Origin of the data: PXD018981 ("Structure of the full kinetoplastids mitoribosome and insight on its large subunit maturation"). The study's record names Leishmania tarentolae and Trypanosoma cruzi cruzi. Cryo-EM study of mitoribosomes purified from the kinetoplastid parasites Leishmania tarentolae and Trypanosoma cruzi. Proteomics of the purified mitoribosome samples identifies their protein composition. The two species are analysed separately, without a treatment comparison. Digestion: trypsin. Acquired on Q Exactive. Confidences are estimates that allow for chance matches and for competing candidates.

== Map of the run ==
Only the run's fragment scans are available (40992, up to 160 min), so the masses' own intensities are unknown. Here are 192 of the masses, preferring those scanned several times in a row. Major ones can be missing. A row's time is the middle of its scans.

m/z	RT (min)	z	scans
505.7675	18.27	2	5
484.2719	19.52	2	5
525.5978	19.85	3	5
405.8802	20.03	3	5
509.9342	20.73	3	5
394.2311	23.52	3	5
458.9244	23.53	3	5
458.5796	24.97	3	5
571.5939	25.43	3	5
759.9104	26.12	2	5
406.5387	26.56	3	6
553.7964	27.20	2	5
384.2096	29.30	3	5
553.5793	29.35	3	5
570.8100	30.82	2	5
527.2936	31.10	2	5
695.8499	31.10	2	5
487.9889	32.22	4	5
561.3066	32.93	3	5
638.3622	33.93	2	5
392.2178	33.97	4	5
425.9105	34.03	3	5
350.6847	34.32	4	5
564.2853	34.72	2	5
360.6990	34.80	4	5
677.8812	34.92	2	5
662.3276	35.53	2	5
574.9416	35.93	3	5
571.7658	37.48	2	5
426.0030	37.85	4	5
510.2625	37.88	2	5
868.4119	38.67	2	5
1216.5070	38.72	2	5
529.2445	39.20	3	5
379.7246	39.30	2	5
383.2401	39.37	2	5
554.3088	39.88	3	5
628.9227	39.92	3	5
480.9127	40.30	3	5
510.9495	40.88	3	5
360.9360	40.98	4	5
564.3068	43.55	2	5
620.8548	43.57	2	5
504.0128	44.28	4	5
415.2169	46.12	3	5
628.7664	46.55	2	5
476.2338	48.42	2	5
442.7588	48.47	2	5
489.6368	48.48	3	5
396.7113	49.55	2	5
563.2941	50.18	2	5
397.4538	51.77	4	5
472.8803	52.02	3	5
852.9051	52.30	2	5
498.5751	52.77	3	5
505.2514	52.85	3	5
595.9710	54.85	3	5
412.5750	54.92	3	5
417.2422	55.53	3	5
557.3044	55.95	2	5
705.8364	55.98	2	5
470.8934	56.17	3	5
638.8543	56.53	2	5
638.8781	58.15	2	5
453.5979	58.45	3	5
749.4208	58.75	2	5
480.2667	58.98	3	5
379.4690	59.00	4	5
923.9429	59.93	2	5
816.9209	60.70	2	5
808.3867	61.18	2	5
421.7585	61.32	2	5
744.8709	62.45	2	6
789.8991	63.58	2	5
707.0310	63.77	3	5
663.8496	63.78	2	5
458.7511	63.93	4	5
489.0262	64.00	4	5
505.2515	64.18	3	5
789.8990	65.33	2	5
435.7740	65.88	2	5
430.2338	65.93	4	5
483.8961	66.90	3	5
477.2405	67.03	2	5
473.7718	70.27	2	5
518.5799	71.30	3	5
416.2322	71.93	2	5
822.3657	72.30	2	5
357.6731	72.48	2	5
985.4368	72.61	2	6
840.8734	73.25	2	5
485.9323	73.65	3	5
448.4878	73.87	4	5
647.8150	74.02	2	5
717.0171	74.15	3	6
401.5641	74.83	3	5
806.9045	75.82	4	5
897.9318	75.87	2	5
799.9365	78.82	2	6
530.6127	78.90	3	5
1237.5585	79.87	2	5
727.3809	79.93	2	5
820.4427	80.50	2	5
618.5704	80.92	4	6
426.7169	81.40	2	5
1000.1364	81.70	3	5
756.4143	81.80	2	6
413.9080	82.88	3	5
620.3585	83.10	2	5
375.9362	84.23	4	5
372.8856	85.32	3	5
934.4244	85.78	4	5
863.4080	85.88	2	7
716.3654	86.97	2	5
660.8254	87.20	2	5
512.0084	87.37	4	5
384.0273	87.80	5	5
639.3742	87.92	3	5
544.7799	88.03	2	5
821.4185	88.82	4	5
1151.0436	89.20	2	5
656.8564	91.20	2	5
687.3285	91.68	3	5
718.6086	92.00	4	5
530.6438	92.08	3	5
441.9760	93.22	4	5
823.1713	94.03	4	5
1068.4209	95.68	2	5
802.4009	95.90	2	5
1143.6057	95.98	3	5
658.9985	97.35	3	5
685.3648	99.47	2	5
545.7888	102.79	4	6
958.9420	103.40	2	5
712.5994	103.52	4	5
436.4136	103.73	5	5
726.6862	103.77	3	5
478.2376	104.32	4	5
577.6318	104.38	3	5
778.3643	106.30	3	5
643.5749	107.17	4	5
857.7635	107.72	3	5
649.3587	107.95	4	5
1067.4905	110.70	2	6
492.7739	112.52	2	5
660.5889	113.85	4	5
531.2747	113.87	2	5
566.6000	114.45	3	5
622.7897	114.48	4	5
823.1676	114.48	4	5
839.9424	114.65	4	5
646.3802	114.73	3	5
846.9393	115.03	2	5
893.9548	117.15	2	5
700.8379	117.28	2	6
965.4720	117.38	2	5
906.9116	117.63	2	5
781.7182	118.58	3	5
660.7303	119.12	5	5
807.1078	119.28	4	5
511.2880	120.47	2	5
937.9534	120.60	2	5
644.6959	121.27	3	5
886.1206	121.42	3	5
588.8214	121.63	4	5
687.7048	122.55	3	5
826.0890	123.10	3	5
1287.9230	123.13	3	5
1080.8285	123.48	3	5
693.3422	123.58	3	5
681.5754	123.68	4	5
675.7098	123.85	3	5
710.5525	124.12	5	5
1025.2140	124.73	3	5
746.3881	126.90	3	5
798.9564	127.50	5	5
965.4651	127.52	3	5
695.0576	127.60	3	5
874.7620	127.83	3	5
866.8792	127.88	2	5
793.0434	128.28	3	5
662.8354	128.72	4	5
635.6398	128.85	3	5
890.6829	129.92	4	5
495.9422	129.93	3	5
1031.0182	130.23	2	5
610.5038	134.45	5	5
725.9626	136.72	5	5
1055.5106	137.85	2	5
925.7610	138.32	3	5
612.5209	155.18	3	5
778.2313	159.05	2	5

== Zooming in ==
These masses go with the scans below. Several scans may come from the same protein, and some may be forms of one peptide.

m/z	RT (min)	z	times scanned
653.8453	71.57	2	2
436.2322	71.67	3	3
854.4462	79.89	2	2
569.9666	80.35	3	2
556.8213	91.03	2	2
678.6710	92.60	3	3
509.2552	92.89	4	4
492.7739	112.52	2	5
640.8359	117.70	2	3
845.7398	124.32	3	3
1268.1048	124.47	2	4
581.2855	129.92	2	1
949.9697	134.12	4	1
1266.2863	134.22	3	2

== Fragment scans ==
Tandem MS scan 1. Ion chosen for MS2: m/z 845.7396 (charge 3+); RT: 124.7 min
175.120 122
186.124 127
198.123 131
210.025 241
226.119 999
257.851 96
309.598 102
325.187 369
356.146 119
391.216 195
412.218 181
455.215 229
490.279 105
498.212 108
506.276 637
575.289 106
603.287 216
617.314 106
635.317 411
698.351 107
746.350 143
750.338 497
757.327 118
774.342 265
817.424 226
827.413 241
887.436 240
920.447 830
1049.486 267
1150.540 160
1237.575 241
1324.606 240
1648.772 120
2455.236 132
Peptide call: LC(+57.02)TGENVLPQVSSTEGIDEPSFR
Probability correct: 0.99
Fragment ions:
mz,ion
226.119,int. PQ
920.447,y8
506.276,y4
750.338,y6
635.317,y5
325.187,int. PQV
1049.486,y9
774.342,b7
1237.575,y11
887.436,b8
1324.606,y12
455.215,int. IDEP
391.216,y3-H2O
412.218,int. PQVS
1150.540,y10
746.350,a7
198.123,int. PQ-CO
175.120,y1
1648.772,y15
757.327,b7-NH3
617.314,y5-H2O

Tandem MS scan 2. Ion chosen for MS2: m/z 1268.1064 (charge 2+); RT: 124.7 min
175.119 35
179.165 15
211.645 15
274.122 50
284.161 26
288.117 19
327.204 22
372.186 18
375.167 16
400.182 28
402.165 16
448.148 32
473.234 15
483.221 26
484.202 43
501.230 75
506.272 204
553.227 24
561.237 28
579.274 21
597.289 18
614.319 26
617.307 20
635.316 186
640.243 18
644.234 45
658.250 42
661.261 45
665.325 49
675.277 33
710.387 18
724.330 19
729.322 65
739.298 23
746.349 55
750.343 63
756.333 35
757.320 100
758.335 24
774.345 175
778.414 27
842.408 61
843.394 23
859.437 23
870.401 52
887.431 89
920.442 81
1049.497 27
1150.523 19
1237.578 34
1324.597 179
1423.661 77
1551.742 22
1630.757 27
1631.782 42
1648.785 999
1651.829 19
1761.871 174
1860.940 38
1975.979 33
The same neutral mass as scan 1, at another charge and at about the same time. Shared peaks include scan 1's y5, y6, y8, y9, y10, y11, y12 and y15.
Peptide call: LC(+57.02)TGENVLPQVSSTEGIDEPSFR
Probability correct: 0.99
Fragment ions:
mz,ion
1648.785,y15
506.272,y4
635.316,y5
1324.597,y12
774.345,b7
1761.871,y16
757.320,b7-NH3
887.431,b8
920.442,y8
1423.661,y13
750.343,y6
746.349,a7
870.401,b8-NH3
274.122,b2
658.250,b6-NH3
1860.940,y17
756.333,b7-H2O
175.119,y1
1237.578,y11
675.277,b6
448.148,int. C(+57.02)TGE
561.237,b5
400.182,int. GENV
1630.757,y15-H2O
1049.497,y9
859.437,a8
327.204,int. NVL
1551.742,y14
617.307,y5-H2O
288.117,int. TGE
1150.523,y10
402.165,int. TGEN
375.167,b3

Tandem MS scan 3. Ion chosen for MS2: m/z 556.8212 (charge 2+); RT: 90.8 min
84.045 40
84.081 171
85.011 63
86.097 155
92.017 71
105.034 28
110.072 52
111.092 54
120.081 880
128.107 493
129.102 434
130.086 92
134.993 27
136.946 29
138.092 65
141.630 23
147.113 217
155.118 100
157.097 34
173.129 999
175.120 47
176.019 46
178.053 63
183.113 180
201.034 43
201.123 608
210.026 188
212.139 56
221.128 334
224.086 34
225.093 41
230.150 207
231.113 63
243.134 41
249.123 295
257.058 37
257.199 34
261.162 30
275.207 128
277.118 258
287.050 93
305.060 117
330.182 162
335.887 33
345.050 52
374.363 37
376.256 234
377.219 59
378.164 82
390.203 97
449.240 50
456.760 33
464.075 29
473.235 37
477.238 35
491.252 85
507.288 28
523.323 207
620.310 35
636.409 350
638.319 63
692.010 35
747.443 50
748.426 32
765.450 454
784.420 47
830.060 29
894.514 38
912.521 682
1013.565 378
Peptide call: VTFELFTKK
Probability correct: 0.99
Fragment ions:
mz,ion
173.129,a2
120.081,imm. F
912.521,y7
201.123,b2
765.450,y6
129.102,y1-H2O
1013.565,y8
636.409,y5
221.128,int. TF-CO
249.123,int. TF
277.118,int. FE
376.256,y3
147.113,y1
230.150,int. TK
523.323,y4
183.113,b2-H2O
84.081,imm. K-NH3
330.182,b3-H2O
86.097,imm. L/I
275.207,y2
390.203,int. FEL
130.086,y1-NH3
491.252,int. TFEL
378.164,int. TFE
231.113,int. TF-H2O
377.219,int. FTK
212.139,int. TK-H2O
747.443,y6-H2O
449.240,a4
243.134,int. EL
84.045,imm. E-H2O
894.514,y7-H2O
477.238,b4
257.199,y2-H2O
456.760,y7^2
748.426,y6-NH3
261.162,int. LF
507.288,y8^2

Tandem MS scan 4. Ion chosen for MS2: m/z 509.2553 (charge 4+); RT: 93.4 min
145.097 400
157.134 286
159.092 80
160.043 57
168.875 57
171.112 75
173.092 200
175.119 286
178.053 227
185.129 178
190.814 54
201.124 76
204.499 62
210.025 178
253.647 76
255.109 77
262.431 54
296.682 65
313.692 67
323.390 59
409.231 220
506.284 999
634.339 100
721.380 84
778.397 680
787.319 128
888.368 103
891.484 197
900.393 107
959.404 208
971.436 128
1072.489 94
Peptide call: ATGAGHAFMDIAIGSQPPHR
Probability correct: 0.99
Fragment ions:
mz,ion
506.284,y4
778.397,y7
145.097,a2
157.134,int. IA-CO
175.119,y1
409.231,y3
959.404,b10
173.092,b2
891.484,y8
185.129,int. IA
634.339,y5
1072.489,b11
721.380,y6
253.647,y4^2
171.112,int. IG

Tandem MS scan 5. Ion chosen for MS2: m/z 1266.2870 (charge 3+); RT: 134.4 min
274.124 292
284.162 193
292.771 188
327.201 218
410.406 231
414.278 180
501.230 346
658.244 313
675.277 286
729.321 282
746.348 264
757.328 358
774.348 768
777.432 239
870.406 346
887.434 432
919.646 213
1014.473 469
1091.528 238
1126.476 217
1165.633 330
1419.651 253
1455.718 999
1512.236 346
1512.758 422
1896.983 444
Relative to scan 2, this peptide measures about 1261.64 Da heavier. Recurring here: scan 2's b2, b6, b7 and b8. Shifted by that mass: that scan's y5 to 1896.983 (y15 here).
Peptide call: LC(+57.02)TGENVLPQVSSTEGIDEPSFRDQFLPQLTYR
Probability correct: 0.90
Fragment ions:
mz,ion
1455.718,y25^2
774.348,b7
1896.983,y15
887.434,b8
757.328,b7-NH3
870.406,b8-NH3
1512.236,y26^2
1165.633,y9
658.244,b6-NH3
274.124,b2
675.277,b6
746.348,a7
777.432,y6
1091.528,y18^2
327.201,int. NVL

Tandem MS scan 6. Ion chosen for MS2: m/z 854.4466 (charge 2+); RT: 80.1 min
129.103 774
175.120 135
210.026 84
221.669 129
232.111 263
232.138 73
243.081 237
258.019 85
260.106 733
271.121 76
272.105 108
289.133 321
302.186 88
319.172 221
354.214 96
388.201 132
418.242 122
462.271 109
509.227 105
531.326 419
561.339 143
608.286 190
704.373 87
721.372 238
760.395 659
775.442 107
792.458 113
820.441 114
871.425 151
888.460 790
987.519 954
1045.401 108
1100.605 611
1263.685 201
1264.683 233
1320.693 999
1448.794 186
Peptide call: VC(+57.02)KGYLVQGGDIVSGR
Probability correct: 0.99
Fragment ions:
mz,ion
1320.693,y13
987.519,y10
888.460,y9
260.106,b2
760.395,y8
1100.605,y11
531.326,y5
289.133,int. C(+57.02)K
232.111,a2
721.372,b6
1264.683,y12+i
319.172,y3
1263.685,y12
608.286,b5
1448.794,y14
871.425,y9-NH3
175.120,y1
388.201,b3
418.242,y4
820.441,b7
462.271,int. KGYL
232.138,y2

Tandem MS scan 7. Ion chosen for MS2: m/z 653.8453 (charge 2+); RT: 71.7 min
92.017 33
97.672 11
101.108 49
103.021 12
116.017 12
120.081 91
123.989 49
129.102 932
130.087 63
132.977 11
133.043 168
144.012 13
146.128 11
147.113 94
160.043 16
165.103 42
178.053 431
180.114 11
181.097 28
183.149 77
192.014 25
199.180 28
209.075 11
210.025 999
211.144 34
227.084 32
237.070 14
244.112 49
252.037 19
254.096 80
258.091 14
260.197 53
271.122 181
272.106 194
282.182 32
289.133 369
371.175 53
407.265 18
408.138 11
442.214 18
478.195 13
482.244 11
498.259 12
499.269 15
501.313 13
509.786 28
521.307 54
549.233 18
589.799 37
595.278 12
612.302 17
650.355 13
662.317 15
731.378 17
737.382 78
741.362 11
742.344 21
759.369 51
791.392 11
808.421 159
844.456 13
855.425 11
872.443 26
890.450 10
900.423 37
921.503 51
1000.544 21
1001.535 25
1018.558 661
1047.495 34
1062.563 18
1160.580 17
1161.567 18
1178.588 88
Peptide call: KC(+57.02)PIASENFLK
Probability correct: 0.99
Fragment ions:
mz,ion
129.102,y1-H2O
1018.558,y9
289.133,b2
272.106,b2-NH3
271.122,b2-H2O
133.043,imm. C(cam)
808.421,y7
147.113,y1
120.081,imm. F
1178.588,y10
737.382,y6
183.149,int. PI-CO
130.087,y1-NH3
521.307,y4
371.175,int. C(+57.02)PI
260.197,y2
921.503,y8
101.108,a1
589.799,y10^2
900.423,b8
1047.495,b9
211.144,int. PI
282.182,int. PIA
509.786,y9^2
1001.535,y9-NH3
1000.544,y9-H2O
442.214,int. C(+57.02)PIA
1161.567,y10-NH3
407.265,y3
612.302,int. PIASEN
1160.580,b10
499.269,b4
258.091,int. C(+57.02)P
650.355,y5
478.195,int. SENF
498.259,int. PIASE
791.392,y7-NH3
482.244,b4-NH3

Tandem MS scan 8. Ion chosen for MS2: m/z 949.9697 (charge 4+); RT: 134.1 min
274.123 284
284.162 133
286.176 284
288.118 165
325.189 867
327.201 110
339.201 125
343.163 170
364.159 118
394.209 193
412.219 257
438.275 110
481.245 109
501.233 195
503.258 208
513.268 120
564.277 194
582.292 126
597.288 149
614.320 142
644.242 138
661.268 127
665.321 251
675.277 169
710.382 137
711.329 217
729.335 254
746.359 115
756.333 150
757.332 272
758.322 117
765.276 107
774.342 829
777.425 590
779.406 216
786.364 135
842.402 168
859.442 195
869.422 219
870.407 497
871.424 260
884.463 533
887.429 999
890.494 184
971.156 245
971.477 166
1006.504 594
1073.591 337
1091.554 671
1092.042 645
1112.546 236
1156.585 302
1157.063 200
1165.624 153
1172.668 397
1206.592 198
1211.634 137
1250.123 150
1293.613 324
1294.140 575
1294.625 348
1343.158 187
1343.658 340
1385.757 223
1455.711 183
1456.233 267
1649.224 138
The same neutral mass as scan 5, in a different charge state and at about the same time. The peaks in common include scan 5's b2, b6, b7, b8, y6, y9 and y25^2.
Peptide call: LC(+57.02)TGENVLPQVSSTEGIDEPSFRDQFLPQLTYR
Probability correct: 0.90
Fragment ions:
mz,ion
887.429,b8
325.189,int. PQV
774.342,b7
1091.554,y18^2
1006.504,y16^2
777.425,y6
884.463,y14^2
870.407,b8-NH3
1343.658,y23^2+i
1293.613,y22^2
274.123,b2
757.332,b7-NH3
412.219,int. PQVS
1112.546,b10
869.422,b8-H2O
1206.592,y20^2
1343.158,y23^2
890.494,y7
1455.711,y25^2
343.163,int. ENV
675.277,b6
288.118,int. TGE
1165.624,y9
756.333,b7-H2O
1250.123,y21^2
710.382,y11-NH3^2
339.201,int. LPQ
438.275,int. VLPQ
327.201,int. NVL

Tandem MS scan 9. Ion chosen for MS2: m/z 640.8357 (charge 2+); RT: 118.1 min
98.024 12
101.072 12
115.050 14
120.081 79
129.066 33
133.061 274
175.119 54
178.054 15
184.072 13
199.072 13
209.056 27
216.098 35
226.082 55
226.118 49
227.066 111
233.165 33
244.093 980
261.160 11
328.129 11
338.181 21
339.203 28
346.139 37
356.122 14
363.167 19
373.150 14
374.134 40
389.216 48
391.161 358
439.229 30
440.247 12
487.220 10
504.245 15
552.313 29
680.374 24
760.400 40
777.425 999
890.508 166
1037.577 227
Peptide call: DQFLPQLTYR
Probability correct: 0.99
Fragment ions:
mz,ion
777.425,y6
244.093,b2
391.161,b3
1037.577,y8
890.508,y7
227.066,b2-NH3
120.081,imm. F
226.082,b2-H2O
175.119,y1
226.118,int. PQ
389.216,y6^2
374.134,b3-NH3
760.400,y6-NH3
216.098,a2
233.165,int. FL-CO
439.229,y3
552.313,y4
339.203,int. LPQ
680.374,y5
338.181,y2
363.167,a3
504.245,b4
373.150,b3-H2O
101.072,imm. Q
440.247,int. PQLT
261.160,int. FL
487.220,b4-NH3

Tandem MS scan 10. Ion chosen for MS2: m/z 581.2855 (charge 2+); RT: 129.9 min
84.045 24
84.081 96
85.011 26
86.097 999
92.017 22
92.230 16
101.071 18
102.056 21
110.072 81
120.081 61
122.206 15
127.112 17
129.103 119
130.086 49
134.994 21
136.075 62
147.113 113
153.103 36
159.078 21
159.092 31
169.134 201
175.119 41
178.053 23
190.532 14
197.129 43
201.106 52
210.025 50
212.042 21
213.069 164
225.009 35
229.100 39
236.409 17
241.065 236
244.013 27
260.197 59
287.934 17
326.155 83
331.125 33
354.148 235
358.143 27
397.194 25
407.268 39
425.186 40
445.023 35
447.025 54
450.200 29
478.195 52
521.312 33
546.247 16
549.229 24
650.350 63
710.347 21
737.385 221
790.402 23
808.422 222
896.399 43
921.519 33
Relative to scan 7, this peptide measures about 145.12 Da lighter. The peaks in common include that scan's y1, y2, y3, y4, y5, y6, y7 and y8. Moved by the same mass: that scan's b4 to 354.148 (b3 here).
Peptide call: C(+39.99)PIASENFLK
Probability correct: 0.75
Fragment ions:
mz,ion
86.097,imm. L/I
241.065,b2
354.148,b3
808.422,y7
737.385,y6
213.069,a2
129.103,y1-H2O
147.113,y1
84.081,imm. K-NH3
326.155,a3
650.350,y5
120.081,imm. F
260.197,y2
478.195,int. SENF
130.086,y1-NH3
425.186,b4
407.268,y3
921.519,y8
521.312,y4
331.125,int. SEN
397.194,a4
84.045,imm. E-H2O
790.402,y7-H2O
102.056,imm. E
159.078,int. AS

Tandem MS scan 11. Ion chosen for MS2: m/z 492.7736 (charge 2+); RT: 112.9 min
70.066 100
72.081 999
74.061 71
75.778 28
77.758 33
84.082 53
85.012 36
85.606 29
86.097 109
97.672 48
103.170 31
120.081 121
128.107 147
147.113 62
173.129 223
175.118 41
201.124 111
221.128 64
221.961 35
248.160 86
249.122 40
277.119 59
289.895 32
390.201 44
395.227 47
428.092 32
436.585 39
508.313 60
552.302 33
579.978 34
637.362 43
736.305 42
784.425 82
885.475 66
Relative to scan 3, the neutral mass is about 128.10 Da lighter. The peaks in common include scan 3's b2 and y1. Moved by the same mass: that scan's y3 to 248.160 (y2 here), y4 to 395.227 (y3 here), y5 to 508.313 (y4 here), y6 to 637.362 (y5 here), y7 to 784.425 (y6 here).
Peptide call: VTFELFTK
Probability correct: 0.99
Fragment ions:
mz,ion
72.081,imm. V
173.129,a2
120.081,imm. F
201.124,b2
86.097,imm. L/I
248.160,y2
784.425,y6
74.061,imm. T
885.475,y7
221.128,int. TF-CO
147.113,y1
508.313,y4
277.119,int. FE
84.082,imm. K-NH3
395.227,y3
390.201,int. FEL
637.362,y5
249.122,int. TF

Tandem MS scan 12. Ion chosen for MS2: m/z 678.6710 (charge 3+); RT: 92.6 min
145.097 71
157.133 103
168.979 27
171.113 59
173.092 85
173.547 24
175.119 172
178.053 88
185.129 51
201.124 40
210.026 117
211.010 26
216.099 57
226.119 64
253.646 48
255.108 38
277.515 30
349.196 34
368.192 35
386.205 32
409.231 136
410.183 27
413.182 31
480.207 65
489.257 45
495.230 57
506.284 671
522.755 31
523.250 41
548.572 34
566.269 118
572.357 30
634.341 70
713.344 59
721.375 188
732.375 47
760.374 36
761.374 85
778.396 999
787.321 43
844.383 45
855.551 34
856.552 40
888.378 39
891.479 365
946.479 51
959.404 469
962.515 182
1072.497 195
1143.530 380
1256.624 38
The same neutral mass as scan 4, in a different charge state. The peaks in common include that scan's y1, y3, y4, y4^2, y5, y6, y7 and y8.
Peptide call: ATGAGHAFMDIAIGSQPPHR
Probability correct: 0.99
Fragment ions:
mz,ion
778.396,y7
506.284,y4
959.404,b10
1143.530,b12
891.479,y8
1072.497,b11
721.375,y6
962.515,y9
175.119,y1
409.231,y3
566.269,b7
157.133,int. IA-CO
173.092,b2
761.374,y7-NH3
145.097,a2
634.341,y5
480.207,b10^2
226.119,int. QP
171.113,int. IG
713.344,b8
216.099,int. SQ
495.230,b6
185.129,int. IA
253.646,y4^2
489.257,y4-NH3
844.383,b9
1256.624,b13
386.205,int. IGSQ

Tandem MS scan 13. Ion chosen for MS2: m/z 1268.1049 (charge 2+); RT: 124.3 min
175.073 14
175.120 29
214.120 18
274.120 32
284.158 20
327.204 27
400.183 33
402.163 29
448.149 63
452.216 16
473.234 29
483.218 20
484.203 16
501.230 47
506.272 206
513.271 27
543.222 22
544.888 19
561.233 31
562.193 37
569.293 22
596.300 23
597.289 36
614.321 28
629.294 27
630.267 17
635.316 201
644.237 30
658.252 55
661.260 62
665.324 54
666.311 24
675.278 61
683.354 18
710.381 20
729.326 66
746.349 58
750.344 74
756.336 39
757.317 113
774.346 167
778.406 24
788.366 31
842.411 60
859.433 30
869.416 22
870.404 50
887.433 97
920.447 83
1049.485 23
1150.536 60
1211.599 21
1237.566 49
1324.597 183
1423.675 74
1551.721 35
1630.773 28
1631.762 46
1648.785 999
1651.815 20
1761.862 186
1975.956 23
Same neutral mass as scan 1, in a different charge state and at about the same time. Recurring here: scan 1's y5, y6, y8, y9, y10, y11, y12 and y15.
Peptide call: LC(+57.02)TGENVLPQVSSTEGIDEPSFR
Probability correct: 0.99
Fragment ions:
mz,ion
1648.785,y15
506.272,y4
635.316,y5
1761.862,y16
1324.597,y12
774.346,b7
757.317,b7-NH3
887.433,b8
920.447,y8
1423.675,y13
750.344,y6
448.149,int. C(+57.02)TGE
675.278,b6
1150.536,y10
746.349,a7
658.252,b6-NH3
870.404,b8-NH3
1237.566,y11
1631.762,y15-NH3
756.336,b7-H2O
1551.721,y14
400.183,int. GENV
274.120,b2
561.233,b5
859.433,a8
402.163,int. TGEN
175.120,y1
1630.773,y15-H2O
327.204,int. NVL
1049.485,y9
543.222,b5-H2O
869.416,b8-H2O
1211.599,b11
214.120,int. NV
175.073,int. SS

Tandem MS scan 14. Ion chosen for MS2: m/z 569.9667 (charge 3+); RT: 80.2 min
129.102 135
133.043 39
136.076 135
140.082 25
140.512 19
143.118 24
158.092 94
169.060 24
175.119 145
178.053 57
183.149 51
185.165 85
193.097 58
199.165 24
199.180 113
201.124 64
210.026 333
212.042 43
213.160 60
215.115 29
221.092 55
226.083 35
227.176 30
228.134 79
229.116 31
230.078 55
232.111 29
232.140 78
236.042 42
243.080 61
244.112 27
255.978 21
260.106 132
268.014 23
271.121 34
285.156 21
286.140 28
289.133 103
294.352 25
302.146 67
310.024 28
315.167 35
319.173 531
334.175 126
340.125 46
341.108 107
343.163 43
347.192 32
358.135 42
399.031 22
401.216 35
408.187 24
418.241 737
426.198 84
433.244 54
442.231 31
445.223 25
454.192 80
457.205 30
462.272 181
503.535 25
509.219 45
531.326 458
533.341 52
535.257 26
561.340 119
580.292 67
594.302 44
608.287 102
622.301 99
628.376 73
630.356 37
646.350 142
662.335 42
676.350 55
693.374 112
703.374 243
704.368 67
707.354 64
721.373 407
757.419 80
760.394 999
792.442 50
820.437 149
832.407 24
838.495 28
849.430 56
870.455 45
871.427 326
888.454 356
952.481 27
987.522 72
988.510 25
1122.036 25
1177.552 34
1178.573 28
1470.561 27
Same neutral mass as scan 6, at another charge and at about the same time. Recurring here: scan 6's y1, y2, y3, y4, y5, y8, y9 and y10.
Peptide call: VC(+57.02)KGYLVQGGDIVSGR
Probability correct: 0.99
Fragment ions:
mz,ion
760.394,y8
418.241,y4
319.173,y3
531.326,y5
721.373,b6
888.454,y9
871.427,y9-NH3
703.374,y7
462.272,int. KGYL
820.437,b7
175.119,y1
646.350,y6
136.076,imm. Y
260.106,b2
334.175,int. GYL
693.374,a6
289.133,int. C(+57.02)K
608.287,b5
158.092,y1-NH3
185.165,int. LV-CO
228.134,int. VQ
232.140,y2
987.522,y10
580.292,a5
302.146,y3-NH3
201.124,int. DI-CO
213.160,int. LV
193.097,int. GY-CO
221.092,int. GY
230.078,int. GGD
433.244,int. GYLV
792.442,a7
509.219,int. C(+57.02)KGY
343.163,int. GGDI
358.135,int. QGGD
133.043,imm. C(cam)
401.216,y4-NH3
315.167,y6-NH3^2
229.116,int. DI
232.111,a2
215.115,y2-NH3
286.140,int. GDI
445.223,b4
285.156,int. VQG

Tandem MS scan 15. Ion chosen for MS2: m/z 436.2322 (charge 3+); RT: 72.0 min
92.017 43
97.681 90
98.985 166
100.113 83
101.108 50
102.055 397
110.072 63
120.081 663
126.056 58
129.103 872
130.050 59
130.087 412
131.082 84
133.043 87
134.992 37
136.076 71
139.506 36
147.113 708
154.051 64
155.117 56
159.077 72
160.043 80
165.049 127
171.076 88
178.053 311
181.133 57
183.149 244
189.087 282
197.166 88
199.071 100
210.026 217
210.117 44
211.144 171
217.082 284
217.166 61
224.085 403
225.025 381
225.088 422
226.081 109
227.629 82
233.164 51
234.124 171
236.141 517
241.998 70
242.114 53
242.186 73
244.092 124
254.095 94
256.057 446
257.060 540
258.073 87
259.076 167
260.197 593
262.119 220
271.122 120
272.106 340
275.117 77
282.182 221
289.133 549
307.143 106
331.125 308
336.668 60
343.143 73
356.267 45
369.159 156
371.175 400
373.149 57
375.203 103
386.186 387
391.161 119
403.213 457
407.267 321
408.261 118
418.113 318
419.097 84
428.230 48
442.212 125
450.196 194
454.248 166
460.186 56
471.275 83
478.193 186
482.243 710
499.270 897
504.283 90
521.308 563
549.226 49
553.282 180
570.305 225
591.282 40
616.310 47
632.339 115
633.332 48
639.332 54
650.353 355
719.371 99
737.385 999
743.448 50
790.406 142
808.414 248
The same neutral mass as scan 7, in a different charge state and at about the same time. The peaks in common include that scan's b4, y1, y2, y3, y4, y5, y6 and y7.
Peptide call: KC(+57.02)PIASENFLK
Probability correct: 0.99
Fragment ions:
mz,ion
737.385,y6
499.270,b4
129.103,y1-H2O
482.243,b4-NH3
147.113,y1
120.081,imm. F
260.197,y2
521.308,y4
289.133,b2
130.087,y1-NH3
371.175,int. C(+57.02)PI
102.055,imm. E
386.186,b3
650.353,y5
272.106,b2-NH3
407.267,y3
331.125,int. SEN
217.082,int. SE
189.087,int. SE-CO
808.414,y7
183.149,int. PI-CO
570.305,b5
282.182,int. PIA
262.119,int. NF
478.193,int. SENF
553.282,b5-NH3
234.124,int. NF-CO
211.144,int. PI
369.159,b3-NH3
790.406,y7-H2O
442.212,int. C(+57.02)PIA
244.092,int. EN
271.122,b2-H2O
391.161,int. ENF
632.339,y5-H2O
226.081,int. EN-H2O
375.203,int. NFL
199.071,int. SE-H2O
719.371,y6-H2O
504.283,y4-NH3
133.043,imm. C(cam)
131.082,int. AS-CO
471.275,a4
242.186,y2-H2O
159.077,int. AS
373.149,int. ENF-H2O
639.332,b6-H2O
101.108,a1

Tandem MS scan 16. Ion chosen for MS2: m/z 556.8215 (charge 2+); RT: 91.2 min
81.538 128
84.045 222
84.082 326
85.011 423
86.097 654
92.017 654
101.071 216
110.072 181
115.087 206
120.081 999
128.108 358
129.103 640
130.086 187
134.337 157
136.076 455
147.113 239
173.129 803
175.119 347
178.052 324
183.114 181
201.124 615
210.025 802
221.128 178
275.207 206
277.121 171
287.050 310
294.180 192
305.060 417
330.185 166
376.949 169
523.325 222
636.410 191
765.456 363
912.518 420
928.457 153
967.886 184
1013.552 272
Same precursor as scan 3 and at about the same time. Recurring here: that scan's b2, y1, y2, y4, y5, y6, y7 and y8.
Peptide call: VTFELFTKK
Probability correct: 0.99
Fragment ions:
mz,ion
120.081,imm. F
173.129,a2
86.097,imm. L/I
129.103,y1-H2O
201.124,b2
912.518,y7
765.456,y6
84.082,imm. K-NH3
1013.552,y8
147.113,y1
84.045,imm. E-H2O
523.325,y4
275.207,y2
636.410,y5
130.086,y1-NH3
183.114,b2-H2O
277.121,int. FE
330.185,b3-H2O

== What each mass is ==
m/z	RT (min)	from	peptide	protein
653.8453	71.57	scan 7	KC(+57.02)PIASENFLK	Cyclophilin-like protein (A0A640KWL3)
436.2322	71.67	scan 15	KC(+57.02)PIASENFLK	Cyclophilin-like protein (A0A640KWL3)
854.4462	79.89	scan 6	VC(+57.02)KGYLVQGGDIVSGR	Cyclophilin-like protein (A0A640KWL3)
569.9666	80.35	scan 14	VC(+57.02)KGYLVQGGDIVSGR	Cyclophilin-like protein (A0A640KWL3)
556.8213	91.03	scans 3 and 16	VTFELFTKK	Cyclophilin-like protein (A0A640KWL3)
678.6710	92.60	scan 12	ATGAGHAFMDIAIGSQPPHR	Cyclophilin-like protein (A0A640KWL3)
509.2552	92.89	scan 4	ATGAGHAFMDIAIGSQPPHR	Cyclophilin-like protein (A0A640KWL3)
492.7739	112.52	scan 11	VTFELFTK	Cyclophilin-like protein (A0A640KWL3)
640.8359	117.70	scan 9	DQFLPQLTYR	Cyclophilin-like protein (A0A640KWL3)
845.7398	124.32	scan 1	LC(+57.02)TGENVLPQVSSTEGIDEPSFR	Cyclophilin-like protein (A0A640KWL3)
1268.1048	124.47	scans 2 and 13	LC(+57.02)TGENVLPQVSSTEGIDEPSFR	Cyclophilin-like protein (A0A640KWL3)
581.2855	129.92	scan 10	C(+39.99)PIASENFLK (uncertain)	Cyclophilin-like protein (A0A640KWL3), if the peptide is right
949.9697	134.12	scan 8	LC(+57.02)TGENVLPQVSSTEGIDEPSFRDQFLPQLTYR	Cyclophilin-like protein (A0A640KWL3)
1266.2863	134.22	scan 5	LC(+57.02)TGENVLPQVSSTEGIDEPSFRDQFLPQLTYR	Cyclophilin-like protein (A0A640KWL3)

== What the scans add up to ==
- Scans 1, 2, 3, 4, 5, 6, 7, 8, 9, 11, 12, 13, 14, 15 and 16: 8 peptides of Cyclophilin-like protein (LtaPh_3632100, A0A640KWL3). These scans cover residues 129-200 and 207-222 of its 319 residues. Scan 10 may belong here too.